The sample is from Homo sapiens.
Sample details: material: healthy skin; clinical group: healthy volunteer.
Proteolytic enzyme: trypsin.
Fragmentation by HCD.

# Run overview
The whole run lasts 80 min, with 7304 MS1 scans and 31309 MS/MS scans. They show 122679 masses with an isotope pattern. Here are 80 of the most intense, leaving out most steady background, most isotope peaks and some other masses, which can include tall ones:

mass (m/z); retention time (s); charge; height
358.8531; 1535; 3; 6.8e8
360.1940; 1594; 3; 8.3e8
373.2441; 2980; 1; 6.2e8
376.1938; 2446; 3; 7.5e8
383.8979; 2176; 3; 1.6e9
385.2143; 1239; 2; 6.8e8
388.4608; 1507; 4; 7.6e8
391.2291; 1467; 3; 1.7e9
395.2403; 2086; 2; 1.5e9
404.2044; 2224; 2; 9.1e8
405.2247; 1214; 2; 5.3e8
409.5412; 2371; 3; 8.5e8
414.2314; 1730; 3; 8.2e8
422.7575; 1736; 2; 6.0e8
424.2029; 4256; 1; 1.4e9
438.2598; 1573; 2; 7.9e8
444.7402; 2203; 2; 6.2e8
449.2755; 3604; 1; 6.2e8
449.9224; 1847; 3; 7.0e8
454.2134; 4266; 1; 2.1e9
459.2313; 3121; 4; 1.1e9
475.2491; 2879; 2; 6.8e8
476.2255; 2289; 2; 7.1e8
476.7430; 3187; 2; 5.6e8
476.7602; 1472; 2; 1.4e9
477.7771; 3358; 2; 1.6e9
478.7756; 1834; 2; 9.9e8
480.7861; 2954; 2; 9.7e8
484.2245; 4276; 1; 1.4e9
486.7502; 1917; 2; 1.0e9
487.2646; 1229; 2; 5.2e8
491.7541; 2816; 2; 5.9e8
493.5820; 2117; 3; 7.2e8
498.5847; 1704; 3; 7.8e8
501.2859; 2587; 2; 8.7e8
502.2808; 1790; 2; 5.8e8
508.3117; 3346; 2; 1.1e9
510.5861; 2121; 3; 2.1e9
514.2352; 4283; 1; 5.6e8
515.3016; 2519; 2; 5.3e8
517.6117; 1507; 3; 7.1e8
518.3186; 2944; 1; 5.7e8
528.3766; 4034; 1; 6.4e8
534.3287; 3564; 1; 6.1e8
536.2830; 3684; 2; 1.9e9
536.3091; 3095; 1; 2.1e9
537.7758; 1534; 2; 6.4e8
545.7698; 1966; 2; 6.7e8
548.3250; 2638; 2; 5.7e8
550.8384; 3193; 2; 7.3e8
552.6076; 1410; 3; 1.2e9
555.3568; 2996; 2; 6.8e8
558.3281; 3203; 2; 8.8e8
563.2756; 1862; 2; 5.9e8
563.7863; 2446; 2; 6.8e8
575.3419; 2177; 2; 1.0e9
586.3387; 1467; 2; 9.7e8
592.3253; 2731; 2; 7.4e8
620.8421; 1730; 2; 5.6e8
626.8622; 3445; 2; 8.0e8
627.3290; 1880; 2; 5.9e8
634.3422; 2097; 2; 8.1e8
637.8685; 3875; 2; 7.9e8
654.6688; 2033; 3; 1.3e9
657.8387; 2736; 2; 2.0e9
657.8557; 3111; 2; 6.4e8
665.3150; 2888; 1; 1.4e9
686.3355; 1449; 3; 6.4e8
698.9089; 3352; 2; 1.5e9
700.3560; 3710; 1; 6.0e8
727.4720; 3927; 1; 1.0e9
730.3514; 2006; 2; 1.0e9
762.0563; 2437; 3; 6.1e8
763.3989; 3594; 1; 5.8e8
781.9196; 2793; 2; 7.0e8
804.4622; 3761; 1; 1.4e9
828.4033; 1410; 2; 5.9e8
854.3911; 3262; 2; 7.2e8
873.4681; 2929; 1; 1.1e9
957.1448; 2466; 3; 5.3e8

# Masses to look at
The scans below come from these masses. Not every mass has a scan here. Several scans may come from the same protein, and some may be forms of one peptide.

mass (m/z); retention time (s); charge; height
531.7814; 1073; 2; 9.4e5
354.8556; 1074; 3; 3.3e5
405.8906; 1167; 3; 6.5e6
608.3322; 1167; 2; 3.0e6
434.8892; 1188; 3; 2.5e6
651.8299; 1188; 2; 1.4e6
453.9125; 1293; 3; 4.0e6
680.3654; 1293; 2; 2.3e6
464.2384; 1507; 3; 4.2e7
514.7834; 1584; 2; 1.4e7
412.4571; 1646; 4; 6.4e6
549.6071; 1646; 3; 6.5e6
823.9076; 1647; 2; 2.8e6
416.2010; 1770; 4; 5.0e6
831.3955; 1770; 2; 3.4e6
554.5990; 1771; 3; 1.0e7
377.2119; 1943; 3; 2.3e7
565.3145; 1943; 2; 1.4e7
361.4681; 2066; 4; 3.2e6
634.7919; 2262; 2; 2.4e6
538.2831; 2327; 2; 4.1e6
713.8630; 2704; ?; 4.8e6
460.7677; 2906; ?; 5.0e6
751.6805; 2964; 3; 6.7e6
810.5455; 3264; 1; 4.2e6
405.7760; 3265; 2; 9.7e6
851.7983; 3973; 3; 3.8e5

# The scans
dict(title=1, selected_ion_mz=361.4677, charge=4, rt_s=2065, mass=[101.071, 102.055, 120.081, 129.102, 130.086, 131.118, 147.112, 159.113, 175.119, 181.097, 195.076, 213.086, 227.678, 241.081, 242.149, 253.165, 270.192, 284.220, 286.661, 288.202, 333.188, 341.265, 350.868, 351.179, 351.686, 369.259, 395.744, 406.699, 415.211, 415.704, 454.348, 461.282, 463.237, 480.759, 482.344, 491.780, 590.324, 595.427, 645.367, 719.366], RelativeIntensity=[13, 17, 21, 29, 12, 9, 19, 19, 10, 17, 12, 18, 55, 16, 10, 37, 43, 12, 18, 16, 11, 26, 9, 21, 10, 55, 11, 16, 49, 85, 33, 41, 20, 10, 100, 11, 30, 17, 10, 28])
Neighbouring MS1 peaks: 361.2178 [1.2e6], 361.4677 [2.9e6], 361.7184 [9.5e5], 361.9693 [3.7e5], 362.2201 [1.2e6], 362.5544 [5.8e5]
Matched peaks: immonium Q 101.071; immonium E 102.055; y1-H2O 129.102; y1-NH3 130.086; y1 147.112; internal LQ 242.149; b2-NH3 253.165; b2 270.192; y5-H2O++ 286.661; a3 341.265; y6-H2O++ 351.179; b3 369.259; y7-H2O++ 415.211; y7-NH3++ 415.704; a4 454.348; y4 461.282; y8++ 480.759; b4 482.344; y5 590.324; b5 595.427; y6 719.366
Leading candidate: LRVLLQEEGTRK via the M+1 peak - 99%
Protein: Desmoplakin (DSP, P15924)

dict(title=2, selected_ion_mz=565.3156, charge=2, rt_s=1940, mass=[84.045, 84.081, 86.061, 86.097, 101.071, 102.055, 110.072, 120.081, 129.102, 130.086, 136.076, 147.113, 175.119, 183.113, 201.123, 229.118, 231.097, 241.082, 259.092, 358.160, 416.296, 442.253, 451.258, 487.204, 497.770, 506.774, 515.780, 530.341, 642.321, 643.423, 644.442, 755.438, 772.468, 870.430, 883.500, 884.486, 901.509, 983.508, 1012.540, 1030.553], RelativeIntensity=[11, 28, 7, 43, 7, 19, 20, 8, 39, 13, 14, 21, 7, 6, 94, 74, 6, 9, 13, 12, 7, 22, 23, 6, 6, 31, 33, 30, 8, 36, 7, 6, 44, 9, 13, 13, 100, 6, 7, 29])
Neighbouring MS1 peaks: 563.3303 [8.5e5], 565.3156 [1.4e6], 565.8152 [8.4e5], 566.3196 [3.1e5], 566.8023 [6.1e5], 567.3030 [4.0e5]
Matched peaks: immonium E-H2O 84.045; immonium K-NH3 84.081; immonium L/I 86.097; immonium E 102.055; y1-H2O 129.102; y1-NH3 130.086; y1 147.113; a2 201.123; b2 229.118; internal EE-CO 231.097; internal EE-H2O 241.082; internal EE 259.092; b3 358.160; y3 416.296; y7-H2O++ 442.253; y7++ 451.258; b4 487.204; y8-H2O++ 506.774; y8++ 515.780; y4 530.341; y5 643.423; y6-NH3 755.438; y6 772.468; b7 870.430; y7-H2O 883.500; y7-NH3 884.486; y7 901.509; b8 983.508; y8-H2O 1012.540; y8 1030.553
Leading candidate: VEEELNRLK - 99%
Protein: Desmoplakin (DSP, P15924)

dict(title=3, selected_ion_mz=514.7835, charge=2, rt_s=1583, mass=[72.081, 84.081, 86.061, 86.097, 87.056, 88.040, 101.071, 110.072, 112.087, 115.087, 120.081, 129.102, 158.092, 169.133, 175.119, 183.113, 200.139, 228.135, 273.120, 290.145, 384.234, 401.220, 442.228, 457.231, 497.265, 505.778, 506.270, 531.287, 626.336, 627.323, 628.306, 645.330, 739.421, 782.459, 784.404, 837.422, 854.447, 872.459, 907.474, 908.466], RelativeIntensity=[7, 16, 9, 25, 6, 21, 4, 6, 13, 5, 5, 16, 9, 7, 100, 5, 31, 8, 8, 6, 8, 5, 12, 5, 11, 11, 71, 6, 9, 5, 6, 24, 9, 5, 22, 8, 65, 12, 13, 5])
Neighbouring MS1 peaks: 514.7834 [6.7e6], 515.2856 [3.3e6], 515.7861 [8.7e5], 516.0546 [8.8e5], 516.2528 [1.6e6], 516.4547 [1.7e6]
Matched peaks: immonium L/I 86.097; a1 87.056; immonium D 88.040; immonium Q 101.071; immonium R-NH3 112.087; y1-NH3 158.092; y1 175.119; a2 200.139; b2 228.135; y2-NH3 273.120; y2 290.145; b3 384.234; y6++ 401.220; precursor-H2O++ 505.778; precursor-NH3++ 506.270; y4 531.287; b5 626.336; y5-H2O 627.323; y5-NH3 628.306; y5 645.330; b6 739.421; y6-NH3 784.404; b7-NH3 837.422; b7 854.447
Leading candidate: NLRNQLDR - 99%
Protein: Desmoplakin (DSP, P15924)

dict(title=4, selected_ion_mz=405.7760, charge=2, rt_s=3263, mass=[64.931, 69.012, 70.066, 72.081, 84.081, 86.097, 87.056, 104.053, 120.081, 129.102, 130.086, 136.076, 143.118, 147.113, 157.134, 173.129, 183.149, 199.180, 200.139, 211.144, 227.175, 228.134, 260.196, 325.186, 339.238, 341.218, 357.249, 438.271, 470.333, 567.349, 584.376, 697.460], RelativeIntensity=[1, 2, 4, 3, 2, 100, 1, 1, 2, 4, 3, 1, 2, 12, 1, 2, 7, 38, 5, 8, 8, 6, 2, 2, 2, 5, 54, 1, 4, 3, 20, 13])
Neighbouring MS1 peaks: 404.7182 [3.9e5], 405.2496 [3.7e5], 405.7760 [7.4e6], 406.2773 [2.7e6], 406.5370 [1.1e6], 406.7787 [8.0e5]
Matched peaks: immonium P 70.066; immonium K-NH3 84.081; immonium L/I 86.097; immonium N 87.056; y1-H2O 129.102; y1-NH3 130.086; y1 147.113; internal IP-CO 183.149; a2 199.180; internal LN-CO 200.139; internal IP 211.144; b2 227.175; internal LN 228.134; y2 260.196; internal NIP 325.186; y3-H2O 339.238; b3 341.218; y3 357.249; internal LNIP 438.271; y4 470.333; y5-NH3 567.349; y5 584.376; y6 697.460
Leading candidate: LLNIPIK - 99%
Protein: Desmoplakin (DSP, P15924)

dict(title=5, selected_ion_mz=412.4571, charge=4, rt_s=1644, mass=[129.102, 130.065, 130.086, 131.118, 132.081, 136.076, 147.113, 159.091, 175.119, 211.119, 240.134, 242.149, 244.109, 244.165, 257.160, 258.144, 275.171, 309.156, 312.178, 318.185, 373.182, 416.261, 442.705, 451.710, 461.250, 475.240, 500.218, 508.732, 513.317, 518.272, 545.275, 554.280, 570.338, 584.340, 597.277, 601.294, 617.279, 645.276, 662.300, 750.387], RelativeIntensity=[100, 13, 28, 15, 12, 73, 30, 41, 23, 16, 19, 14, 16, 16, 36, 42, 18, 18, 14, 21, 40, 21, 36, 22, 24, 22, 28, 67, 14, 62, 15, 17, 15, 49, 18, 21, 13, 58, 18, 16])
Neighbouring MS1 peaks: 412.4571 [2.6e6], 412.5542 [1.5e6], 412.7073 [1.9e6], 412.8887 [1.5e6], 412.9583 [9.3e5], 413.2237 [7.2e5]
Matched peaks: y1-H2O 129.102; y1-NH3 130.086; y1 147.113; immonium W 159.091; b2-NH3 211.119; internal GW 244.109; y2-H2O 257.160; y2-NH3 258.144; y2 275.171; b7-H2O++ 442.705; b7++ 451.710; y3 461.250; b8-NH3++ 500.218; b8++ 508.732; y4 518.272; a5 617.279; b5 645.276
Leading candidate: ARQC(+57.02)EKENLGWQK - 99%
Protein: Desmoplakin (DSP, P15924)

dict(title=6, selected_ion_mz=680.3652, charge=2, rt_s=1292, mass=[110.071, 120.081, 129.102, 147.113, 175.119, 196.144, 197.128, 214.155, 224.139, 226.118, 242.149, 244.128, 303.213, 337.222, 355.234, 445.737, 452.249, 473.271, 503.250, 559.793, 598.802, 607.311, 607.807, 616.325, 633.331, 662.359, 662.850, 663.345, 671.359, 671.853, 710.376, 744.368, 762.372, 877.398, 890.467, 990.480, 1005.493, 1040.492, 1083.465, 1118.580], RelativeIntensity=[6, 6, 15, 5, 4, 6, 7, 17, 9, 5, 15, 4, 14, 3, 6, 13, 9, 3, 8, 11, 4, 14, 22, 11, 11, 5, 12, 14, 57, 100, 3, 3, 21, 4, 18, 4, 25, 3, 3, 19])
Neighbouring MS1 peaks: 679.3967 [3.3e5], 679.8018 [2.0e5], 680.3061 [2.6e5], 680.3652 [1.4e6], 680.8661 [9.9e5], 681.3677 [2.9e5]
Matched peaks: y1-H2O 129.102; y1 147.113; a2 214.155; b2-H2O 224.139; b2 242.149; internal DK 244.128; y2 303.213; b3-H2O 337.222; b3 355.234; y7++ 445.737; b4-H2O 452.249; y8++ 503.250; y9++ 559.793; b10-NH3++ 598.802; b10++ 607.311; y5 633.331; precursor-H2O++ 671.359; precursor-NH3++ 671.853; b6-NH3 710.376; y6-H2O 744.368; y6 762.372; y7 890.467; y8 1005.493; b9-NH3 1040.492; y9 1118.580
Leading candidate: QLIDKETNDRK - 99%
Protein: Desmoplakin (DSP, P15924)

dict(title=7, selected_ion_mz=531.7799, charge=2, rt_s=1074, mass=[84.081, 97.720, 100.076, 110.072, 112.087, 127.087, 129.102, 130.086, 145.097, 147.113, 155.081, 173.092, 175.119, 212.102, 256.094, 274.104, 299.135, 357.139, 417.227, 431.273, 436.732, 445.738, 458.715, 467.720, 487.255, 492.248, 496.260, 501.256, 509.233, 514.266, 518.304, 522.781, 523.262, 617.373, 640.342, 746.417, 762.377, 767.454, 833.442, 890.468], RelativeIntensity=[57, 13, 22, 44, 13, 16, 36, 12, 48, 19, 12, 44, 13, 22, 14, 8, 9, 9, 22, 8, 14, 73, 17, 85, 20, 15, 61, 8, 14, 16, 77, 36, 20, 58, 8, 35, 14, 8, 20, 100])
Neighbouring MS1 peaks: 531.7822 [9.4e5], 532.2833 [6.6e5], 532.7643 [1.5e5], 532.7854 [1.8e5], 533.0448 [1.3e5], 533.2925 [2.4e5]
Matched peaks: immonium K-NH3 84.081; immonium R-NH3 112.087; y1-H2O 129.102; y1-NH3 130.086; a2 145.097; y1 147.113; b2-H2O 155.081; b2 173.092; b3-H2O 212.102; internal GSE-H2O 256.094; internal GSE 274.104; b4-H2O 299.135; y7++ 417.227; y3 431.273; y8-H2O++ 436.732; y8++ 445.738; y9-H2O++ 487.255; y9++ 496.260; y4 518.304; precursor-NH3++ 523.262; y5 617.373; y6 746.417; y7 833.442; y8 890.468
Leading candidate: ATGSEVSQRK - 99%
Protein: Desmoplakin (DSP, P15924)

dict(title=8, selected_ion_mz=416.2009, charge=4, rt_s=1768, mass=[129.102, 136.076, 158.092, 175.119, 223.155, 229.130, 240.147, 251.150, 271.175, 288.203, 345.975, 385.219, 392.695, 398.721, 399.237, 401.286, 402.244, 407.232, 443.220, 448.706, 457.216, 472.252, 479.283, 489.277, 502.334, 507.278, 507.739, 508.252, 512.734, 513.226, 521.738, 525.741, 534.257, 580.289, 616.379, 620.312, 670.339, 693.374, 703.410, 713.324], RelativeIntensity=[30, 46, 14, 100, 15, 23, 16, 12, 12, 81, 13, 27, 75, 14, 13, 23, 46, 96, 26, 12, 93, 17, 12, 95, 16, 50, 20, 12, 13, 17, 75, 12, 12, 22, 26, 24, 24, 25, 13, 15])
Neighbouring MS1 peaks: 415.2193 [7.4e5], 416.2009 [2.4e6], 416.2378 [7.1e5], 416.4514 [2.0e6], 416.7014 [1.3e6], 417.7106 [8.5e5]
Matched peaks: immonium Y 136.076; y1-NH3 158.092; y1 175.119; y2-NH3 271.175; y2 288.203; y3-NH3 385.219; b6++ 392.695; y3 402.244; b7-NH3++ 448.706; b7++ 457.216; y4-NH3 472.252; a4 479.283; y4 489.277; b4 507.278; b8-H2O++ 512.734; b8-NH3++ 513.226; b8++ 521.738; y5 620.312; b5 670.339
Leading candidate: VRNHYNEEMSNLR - 99%
Protein: Desmoplakin (DSP, P15924)

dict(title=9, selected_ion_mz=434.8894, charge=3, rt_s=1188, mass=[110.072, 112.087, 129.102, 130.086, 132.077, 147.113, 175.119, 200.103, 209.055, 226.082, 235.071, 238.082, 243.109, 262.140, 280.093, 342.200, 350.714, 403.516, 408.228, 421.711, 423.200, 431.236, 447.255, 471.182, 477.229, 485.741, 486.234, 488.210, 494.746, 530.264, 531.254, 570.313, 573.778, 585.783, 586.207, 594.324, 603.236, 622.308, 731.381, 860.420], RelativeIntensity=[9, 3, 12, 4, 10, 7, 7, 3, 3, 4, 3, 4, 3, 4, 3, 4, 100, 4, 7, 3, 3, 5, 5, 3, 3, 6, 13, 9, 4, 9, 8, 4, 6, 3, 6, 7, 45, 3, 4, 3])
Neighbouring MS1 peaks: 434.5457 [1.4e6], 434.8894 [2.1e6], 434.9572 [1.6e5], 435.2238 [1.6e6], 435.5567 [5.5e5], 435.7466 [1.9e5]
Matched peaks: immonium R-NH3 112.087; y1 175.119; y5-NH3++ 342.200; y5++ 350.714; y6++ 408.228; y3 431.236; b4-NH3 471.182; b4 488.210; y8++ 530.264; y4-NH3 570.313; y9++ 573.778; b5-NH3 586.207; b5 603.236
Leading candidate: RSEDDLRQQR - 99%
Protein: Desmoplakin (DSP, P15924)

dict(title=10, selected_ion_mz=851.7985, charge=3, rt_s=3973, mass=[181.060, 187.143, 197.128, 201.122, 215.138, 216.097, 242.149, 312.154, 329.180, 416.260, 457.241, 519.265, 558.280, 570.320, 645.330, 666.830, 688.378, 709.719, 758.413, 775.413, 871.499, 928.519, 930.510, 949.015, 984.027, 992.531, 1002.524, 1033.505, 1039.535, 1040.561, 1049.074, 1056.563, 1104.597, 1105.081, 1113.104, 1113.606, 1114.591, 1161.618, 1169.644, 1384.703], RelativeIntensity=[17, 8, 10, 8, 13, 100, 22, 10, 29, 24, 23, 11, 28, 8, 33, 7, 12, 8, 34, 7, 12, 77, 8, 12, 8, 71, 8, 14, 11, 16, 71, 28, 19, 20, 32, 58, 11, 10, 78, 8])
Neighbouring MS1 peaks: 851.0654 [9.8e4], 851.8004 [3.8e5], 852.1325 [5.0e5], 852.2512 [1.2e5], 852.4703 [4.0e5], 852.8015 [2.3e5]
Matched peaks: internal TL-CO 187.143; internal TL-H2O 197.128; internal IS 201.122; internal TL 215.138; b2 216.097; internal QL 242.149; b3-NH3 312.154; b3 329.180; y3 416.260; b4 457.241; b5 570.320; y5 645.330; y6 758.413; y7 871.499; y8 928.519; y16++ 949.015; y17-NH3++ 984.027; y17++ 992.531; y18-NH3++ 1040.561; y18++ 1049.074; y19-NH3++ 1104.597; y19++ 1113.104; y19++ isotope 1113.606; b12 1384.703
Leading candidate: SQLQISNNRTLELQGLINDLQR - 99%
Protein: Desmoplakin (DSP, P15924)

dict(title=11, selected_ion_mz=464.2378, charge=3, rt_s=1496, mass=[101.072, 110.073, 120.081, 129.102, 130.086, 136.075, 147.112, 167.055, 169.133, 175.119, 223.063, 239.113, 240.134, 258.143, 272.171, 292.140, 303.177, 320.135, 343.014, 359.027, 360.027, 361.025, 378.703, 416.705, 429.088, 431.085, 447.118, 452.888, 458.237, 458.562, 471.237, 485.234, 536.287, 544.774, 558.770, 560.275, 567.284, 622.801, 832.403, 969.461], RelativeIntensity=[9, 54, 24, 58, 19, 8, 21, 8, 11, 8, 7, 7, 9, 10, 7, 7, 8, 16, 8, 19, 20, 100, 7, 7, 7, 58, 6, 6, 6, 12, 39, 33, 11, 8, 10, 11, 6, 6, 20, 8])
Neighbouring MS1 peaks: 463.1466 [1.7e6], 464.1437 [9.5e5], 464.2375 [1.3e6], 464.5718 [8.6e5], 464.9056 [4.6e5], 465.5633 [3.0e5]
Matched peaks: immonium H 110.073; immonium F 120.081; y1-H2O 129.102; y1-NH3 130.086; y1 147.112; y2-NH3 258.143; a3 292.140; b3 320.135; b7++ 416.705; precursor-H2O+++ 458.237; precursor-NH3+++ 458.562; b8++ 485.234; y8++ 536.287; b9++ 558.770; b10++ 622.801; b7 832.403; b8 969.461
Leading candidate: (-17.03)-QAHLRNEHFQK - 99%
Protein: Desmoplakin (DSP, P15924)

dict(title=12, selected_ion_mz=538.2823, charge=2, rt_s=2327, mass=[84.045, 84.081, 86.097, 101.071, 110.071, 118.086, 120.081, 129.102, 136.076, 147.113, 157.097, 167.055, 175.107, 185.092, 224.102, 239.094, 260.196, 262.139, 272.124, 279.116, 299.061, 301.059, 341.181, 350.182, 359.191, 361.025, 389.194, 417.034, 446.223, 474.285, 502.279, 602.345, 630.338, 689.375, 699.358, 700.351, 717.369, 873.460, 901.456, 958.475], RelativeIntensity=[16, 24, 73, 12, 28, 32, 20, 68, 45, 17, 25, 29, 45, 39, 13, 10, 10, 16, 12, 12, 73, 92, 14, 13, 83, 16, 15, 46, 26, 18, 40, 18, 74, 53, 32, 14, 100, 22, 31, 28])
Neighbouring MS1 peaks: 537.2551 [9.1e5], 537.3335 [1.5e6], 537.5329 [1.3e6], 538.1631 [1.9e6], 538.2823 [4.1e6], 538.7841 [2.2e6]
Matched peaks: immonium Q-NH3 84.045; immonium L/I 86.097; immonium Q 101.071; y1 118.086; y2-H2O 157.097; y2 175.107; internal SP 185.092; y3 262.139; internal SPS 272.124; y4-H2O 341.181; b6-H2O++ 350.182; y4 359.191; b3 389.194; y5 446.223; a4 474.285; b4 502.279; a5 602.345; b5 630.338; a6 689.375; b6-H2O 699.358; b6 717.369; a8 873.460; b8 901.456; b9 958.475
Leading candidate: RTMIQSPSGV - 99%
Protein: Desmoplakin (DSP, P15924)

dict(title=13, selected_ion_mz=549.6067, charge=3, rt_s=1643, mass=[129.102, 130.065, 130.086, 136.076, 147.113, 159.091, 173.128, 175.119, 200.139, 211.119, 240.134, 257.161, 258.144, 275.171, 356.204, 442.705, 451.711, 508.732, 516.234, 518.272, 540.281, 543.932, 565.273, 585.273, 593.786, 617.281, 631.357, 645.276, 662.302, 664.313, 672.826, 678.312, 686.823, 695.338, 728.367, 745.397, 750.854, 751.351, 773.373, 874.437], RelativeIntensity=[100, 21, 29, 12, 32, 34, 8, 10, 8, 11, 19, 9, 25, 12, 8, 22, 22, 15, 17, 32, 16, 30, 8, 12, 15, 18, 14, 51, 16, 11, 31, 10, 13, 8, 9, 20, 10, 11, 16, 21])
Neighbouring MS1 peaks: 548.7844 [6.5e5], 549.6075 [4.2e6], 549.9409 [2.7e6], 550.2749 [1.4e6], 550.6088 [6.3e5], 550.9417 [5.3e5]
The same neutral mass as scan 5, at another charge and at about the same time. Recurring here: scan 5's b5, b7++, b8++, y1, y2 and y4.
Matched peaks: y1-H2O 129.102; y1-NH3 130.086; y1 147.113; immonium W 159.091; b2-NH3 211.119; y2-H2O 257.161; y2-NH3 258.144; y2 275.171; b3 356.204; b7-H2O++ 442.705; b7++ 451.711; b8++ 508.732; b4 516.234; y4 518.272; precursor-NH3+++ 543.932; b9++ 565.273; b10-NH3++ 585.273; b10++ 593.786; a5 617.281; y5 631.357; b5 645.276; b11-NH3++ 678.312; b11++ 686.823; y6-NH3 728.367; y6 745.397; b12++ 750.854; b12++ isotope 751.351; b6 773.373; y7 874.437
Leading candidate: ARQC(+57.02)EKENLGWQK - 99%
Protein: Desmoplakin (DSP, P15924)

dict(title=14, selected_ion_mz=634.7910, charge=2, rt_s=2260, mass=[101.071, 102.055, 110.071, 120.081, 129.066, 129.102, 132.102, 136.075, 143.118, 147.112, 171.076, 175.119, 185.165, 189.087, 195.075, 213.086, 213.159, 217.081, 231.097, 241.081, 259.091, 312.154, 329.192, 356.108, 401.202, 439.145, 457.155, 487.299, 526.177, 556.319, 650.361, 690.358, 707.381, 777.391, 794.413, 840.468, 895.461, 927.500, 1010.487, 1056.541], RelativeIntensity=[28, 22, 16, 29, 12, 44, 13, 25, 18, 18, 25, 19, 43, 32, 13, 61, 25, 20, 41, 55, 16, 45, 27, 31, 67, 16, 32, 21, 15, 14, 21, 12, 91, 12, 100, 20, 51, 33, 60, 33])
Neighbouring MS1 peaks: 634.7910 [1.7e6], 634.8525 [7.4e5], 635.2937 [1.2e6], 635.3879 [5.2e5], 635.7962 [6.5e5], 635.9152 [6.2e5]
Matched peaks: immonium Q 101.071; a1 102.055; y1 132.102; immonium Y 136.075; internal TS-H2O 171.076; internal TS 189.087; internal DT 217.081; a2 231.097; b2-H2O 241.081; b2 259.091; b3-H2O 356.108; b4-H2O 457.155; y4 487.299; y5 650.361; y6-NH3 690.358; y6 707.381; y7-NH3 777.391; y7 794.413; y8 895.461; y9 1010.487
Leading candidate: EEDTSGYRAQI - 99%
Protein: Desmoplakin (DSP, P15924)

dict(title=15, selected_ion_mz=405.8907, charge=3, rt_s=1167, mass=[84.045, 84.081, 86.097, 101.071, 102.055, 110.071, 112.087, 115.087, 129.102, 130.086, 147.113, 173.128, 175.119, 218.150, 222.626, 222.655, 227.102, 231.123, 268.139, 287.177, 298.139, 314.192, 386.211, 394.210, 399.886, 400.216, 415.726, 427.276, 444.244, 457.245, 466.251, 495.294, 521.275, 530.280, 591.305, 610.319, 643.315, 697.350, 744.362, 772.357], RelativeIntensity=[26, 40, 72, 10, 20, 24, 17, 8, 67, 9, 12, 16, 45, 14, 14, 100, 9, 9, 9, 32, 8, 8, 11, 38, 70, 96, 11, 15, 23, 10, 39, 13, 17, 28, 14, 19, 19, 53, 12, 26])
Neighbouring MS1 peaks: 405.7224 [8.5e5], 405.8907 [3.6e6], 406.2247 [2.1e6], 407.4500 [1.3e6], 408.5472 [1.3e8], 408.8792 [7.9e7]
Matched peaks: immonium E-H2O 84.045; immonium L/I 86.097; a1 101.071; immonium E 102.055; immonium R-NH3 112.087; y1 175.119; y3++ 222.655; b2-NH3 268.139; y4++ 287.177; y2-NH3 314.192; b3 386.211; precursor-H2O+++ 399.886; precursor-NH3+++ 400.216; y6++ 415.726; y3-NH3 427.276; y7-H2O++ 457.245; y7++ 466.251; b8++ 521.275; b5 643.315; a6 744.362; b6 772.357
Leading candidate: QRTQEELRR - 99%
Protein: Desmoplakin (DSP, P15924)

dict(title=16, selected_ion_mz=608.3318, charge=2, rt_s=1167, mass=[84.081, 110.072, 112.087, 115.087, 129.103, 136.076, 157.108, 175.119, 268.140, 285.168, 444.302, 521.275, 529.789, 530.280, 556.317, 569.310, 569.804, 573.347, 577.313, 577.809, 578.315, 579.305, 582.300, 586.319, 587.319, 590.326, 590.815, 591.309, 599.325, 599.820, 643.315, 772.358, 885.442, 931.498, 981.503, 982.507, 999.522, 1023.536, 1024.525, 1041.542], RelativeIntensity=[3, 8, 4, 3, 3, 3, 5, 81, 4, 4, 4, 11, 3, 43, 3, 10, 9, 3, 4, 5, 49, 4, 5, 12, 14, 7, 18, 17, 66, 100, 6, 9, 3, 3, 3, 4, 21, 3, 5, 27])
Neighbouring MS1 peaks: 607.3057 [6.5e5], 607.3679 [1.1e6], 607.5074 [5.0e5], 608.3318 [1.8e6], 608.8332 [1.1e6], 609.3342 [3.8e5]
The same neutral mass as scan 15, in a different charge state and at about the same time. The peaks in common include that scan's b5, b6, b8++ and y1.
Matched peaks: immonium R-NH3 112.087; y1-H2O 157.108; y1 175.119; b2-NH3 268.140; b2 285.168; y3 444.302; b8++ 521.275; y4-NH3 556.317; y4 573.347; precursor-H2O++ 599.325; precursor-NH3++ 599.820; b5 643.315; b6 772.358; b7 885.442; y7 931.498; b8-H2O 1023.536; b8-NH3 1024.525; b8 1041.542
Leading candidate: QRTQEELRR - 95%
Protein: Desmoplakin (DSP, P15924)

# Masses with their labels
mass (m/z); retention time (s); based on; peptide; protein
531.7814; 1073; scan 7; ATGSEVSQRK; DSP
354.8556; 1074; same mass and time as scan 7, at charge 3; ATGSEVSQRK; DSP
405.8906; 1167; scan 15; QRTQEELRR; DSP
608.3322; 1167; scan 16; QRTQEELRR; DSP
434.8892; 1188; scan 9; RSEDDLRQQR; DSP
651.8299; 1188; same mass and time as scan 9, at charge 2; RSEDDLRQQR; DSP
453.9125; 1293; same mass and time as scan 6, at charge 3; QLIDKETNDRK; DSP
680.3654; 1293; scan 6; QLIDKETNDRK; DSP
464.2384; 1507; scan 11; (-17.03)-QAHLRNEHFQK; DSP
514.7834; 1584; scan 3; NLRNQLDR; DSP
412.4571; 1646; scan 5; ARQC(+57.02)EKENLGWQK; DSP
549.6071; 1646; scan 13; ARQC(+57.02)EKENLGWQK; DSP
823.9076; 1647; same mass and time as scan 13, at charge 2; ARQC(+57.02)EKENLGWQK; DSP
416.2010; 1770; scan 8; VRNHYNEEMSNLR; DSP
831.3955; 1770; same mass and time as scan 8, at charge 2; VRNHYNEEMSNLR; DSP
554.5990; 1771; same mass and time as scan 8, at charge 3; VRNHYNEEMSNLR; DSP
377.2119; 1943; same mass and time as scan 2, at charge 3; VEEELNRLK; DSP
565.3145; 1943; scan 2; VEEELNRLK; DSP
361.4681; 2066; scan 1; LRVLLQEEGTRK via the M+1 peak; DSP
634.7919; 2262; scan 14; EEDTSGYRAQI; DSP
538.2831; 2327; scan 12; RTMIQSPSGV; DSP
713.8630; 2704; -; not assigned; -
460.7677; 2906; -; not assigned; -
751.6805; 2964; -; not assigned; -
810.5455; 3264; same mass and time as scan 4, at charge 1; LLNIPIK; DSP
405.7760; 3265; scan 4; LLNIPIK; DSP
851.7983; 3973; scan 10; SQLQISNNRTLELQGLINDLQR; DSP

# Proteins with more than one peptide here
- Scans 1, 2, 3, 4, 5, 6, 7, 8, 9, 10, 11, 12, 13, 14, 15 and 16: 14 peptides of Desmoplakin (DSP, P15924). These scans cover residues 975-991, 1145-1157, 1174-1185, 1195-1207, 1234-1241, 1385-1395, 1435-1444, 1488-1498, 1573-1581, 1628-1637, 1648-1656, 1677-1687 and 1754-1775 of its 2871 residues.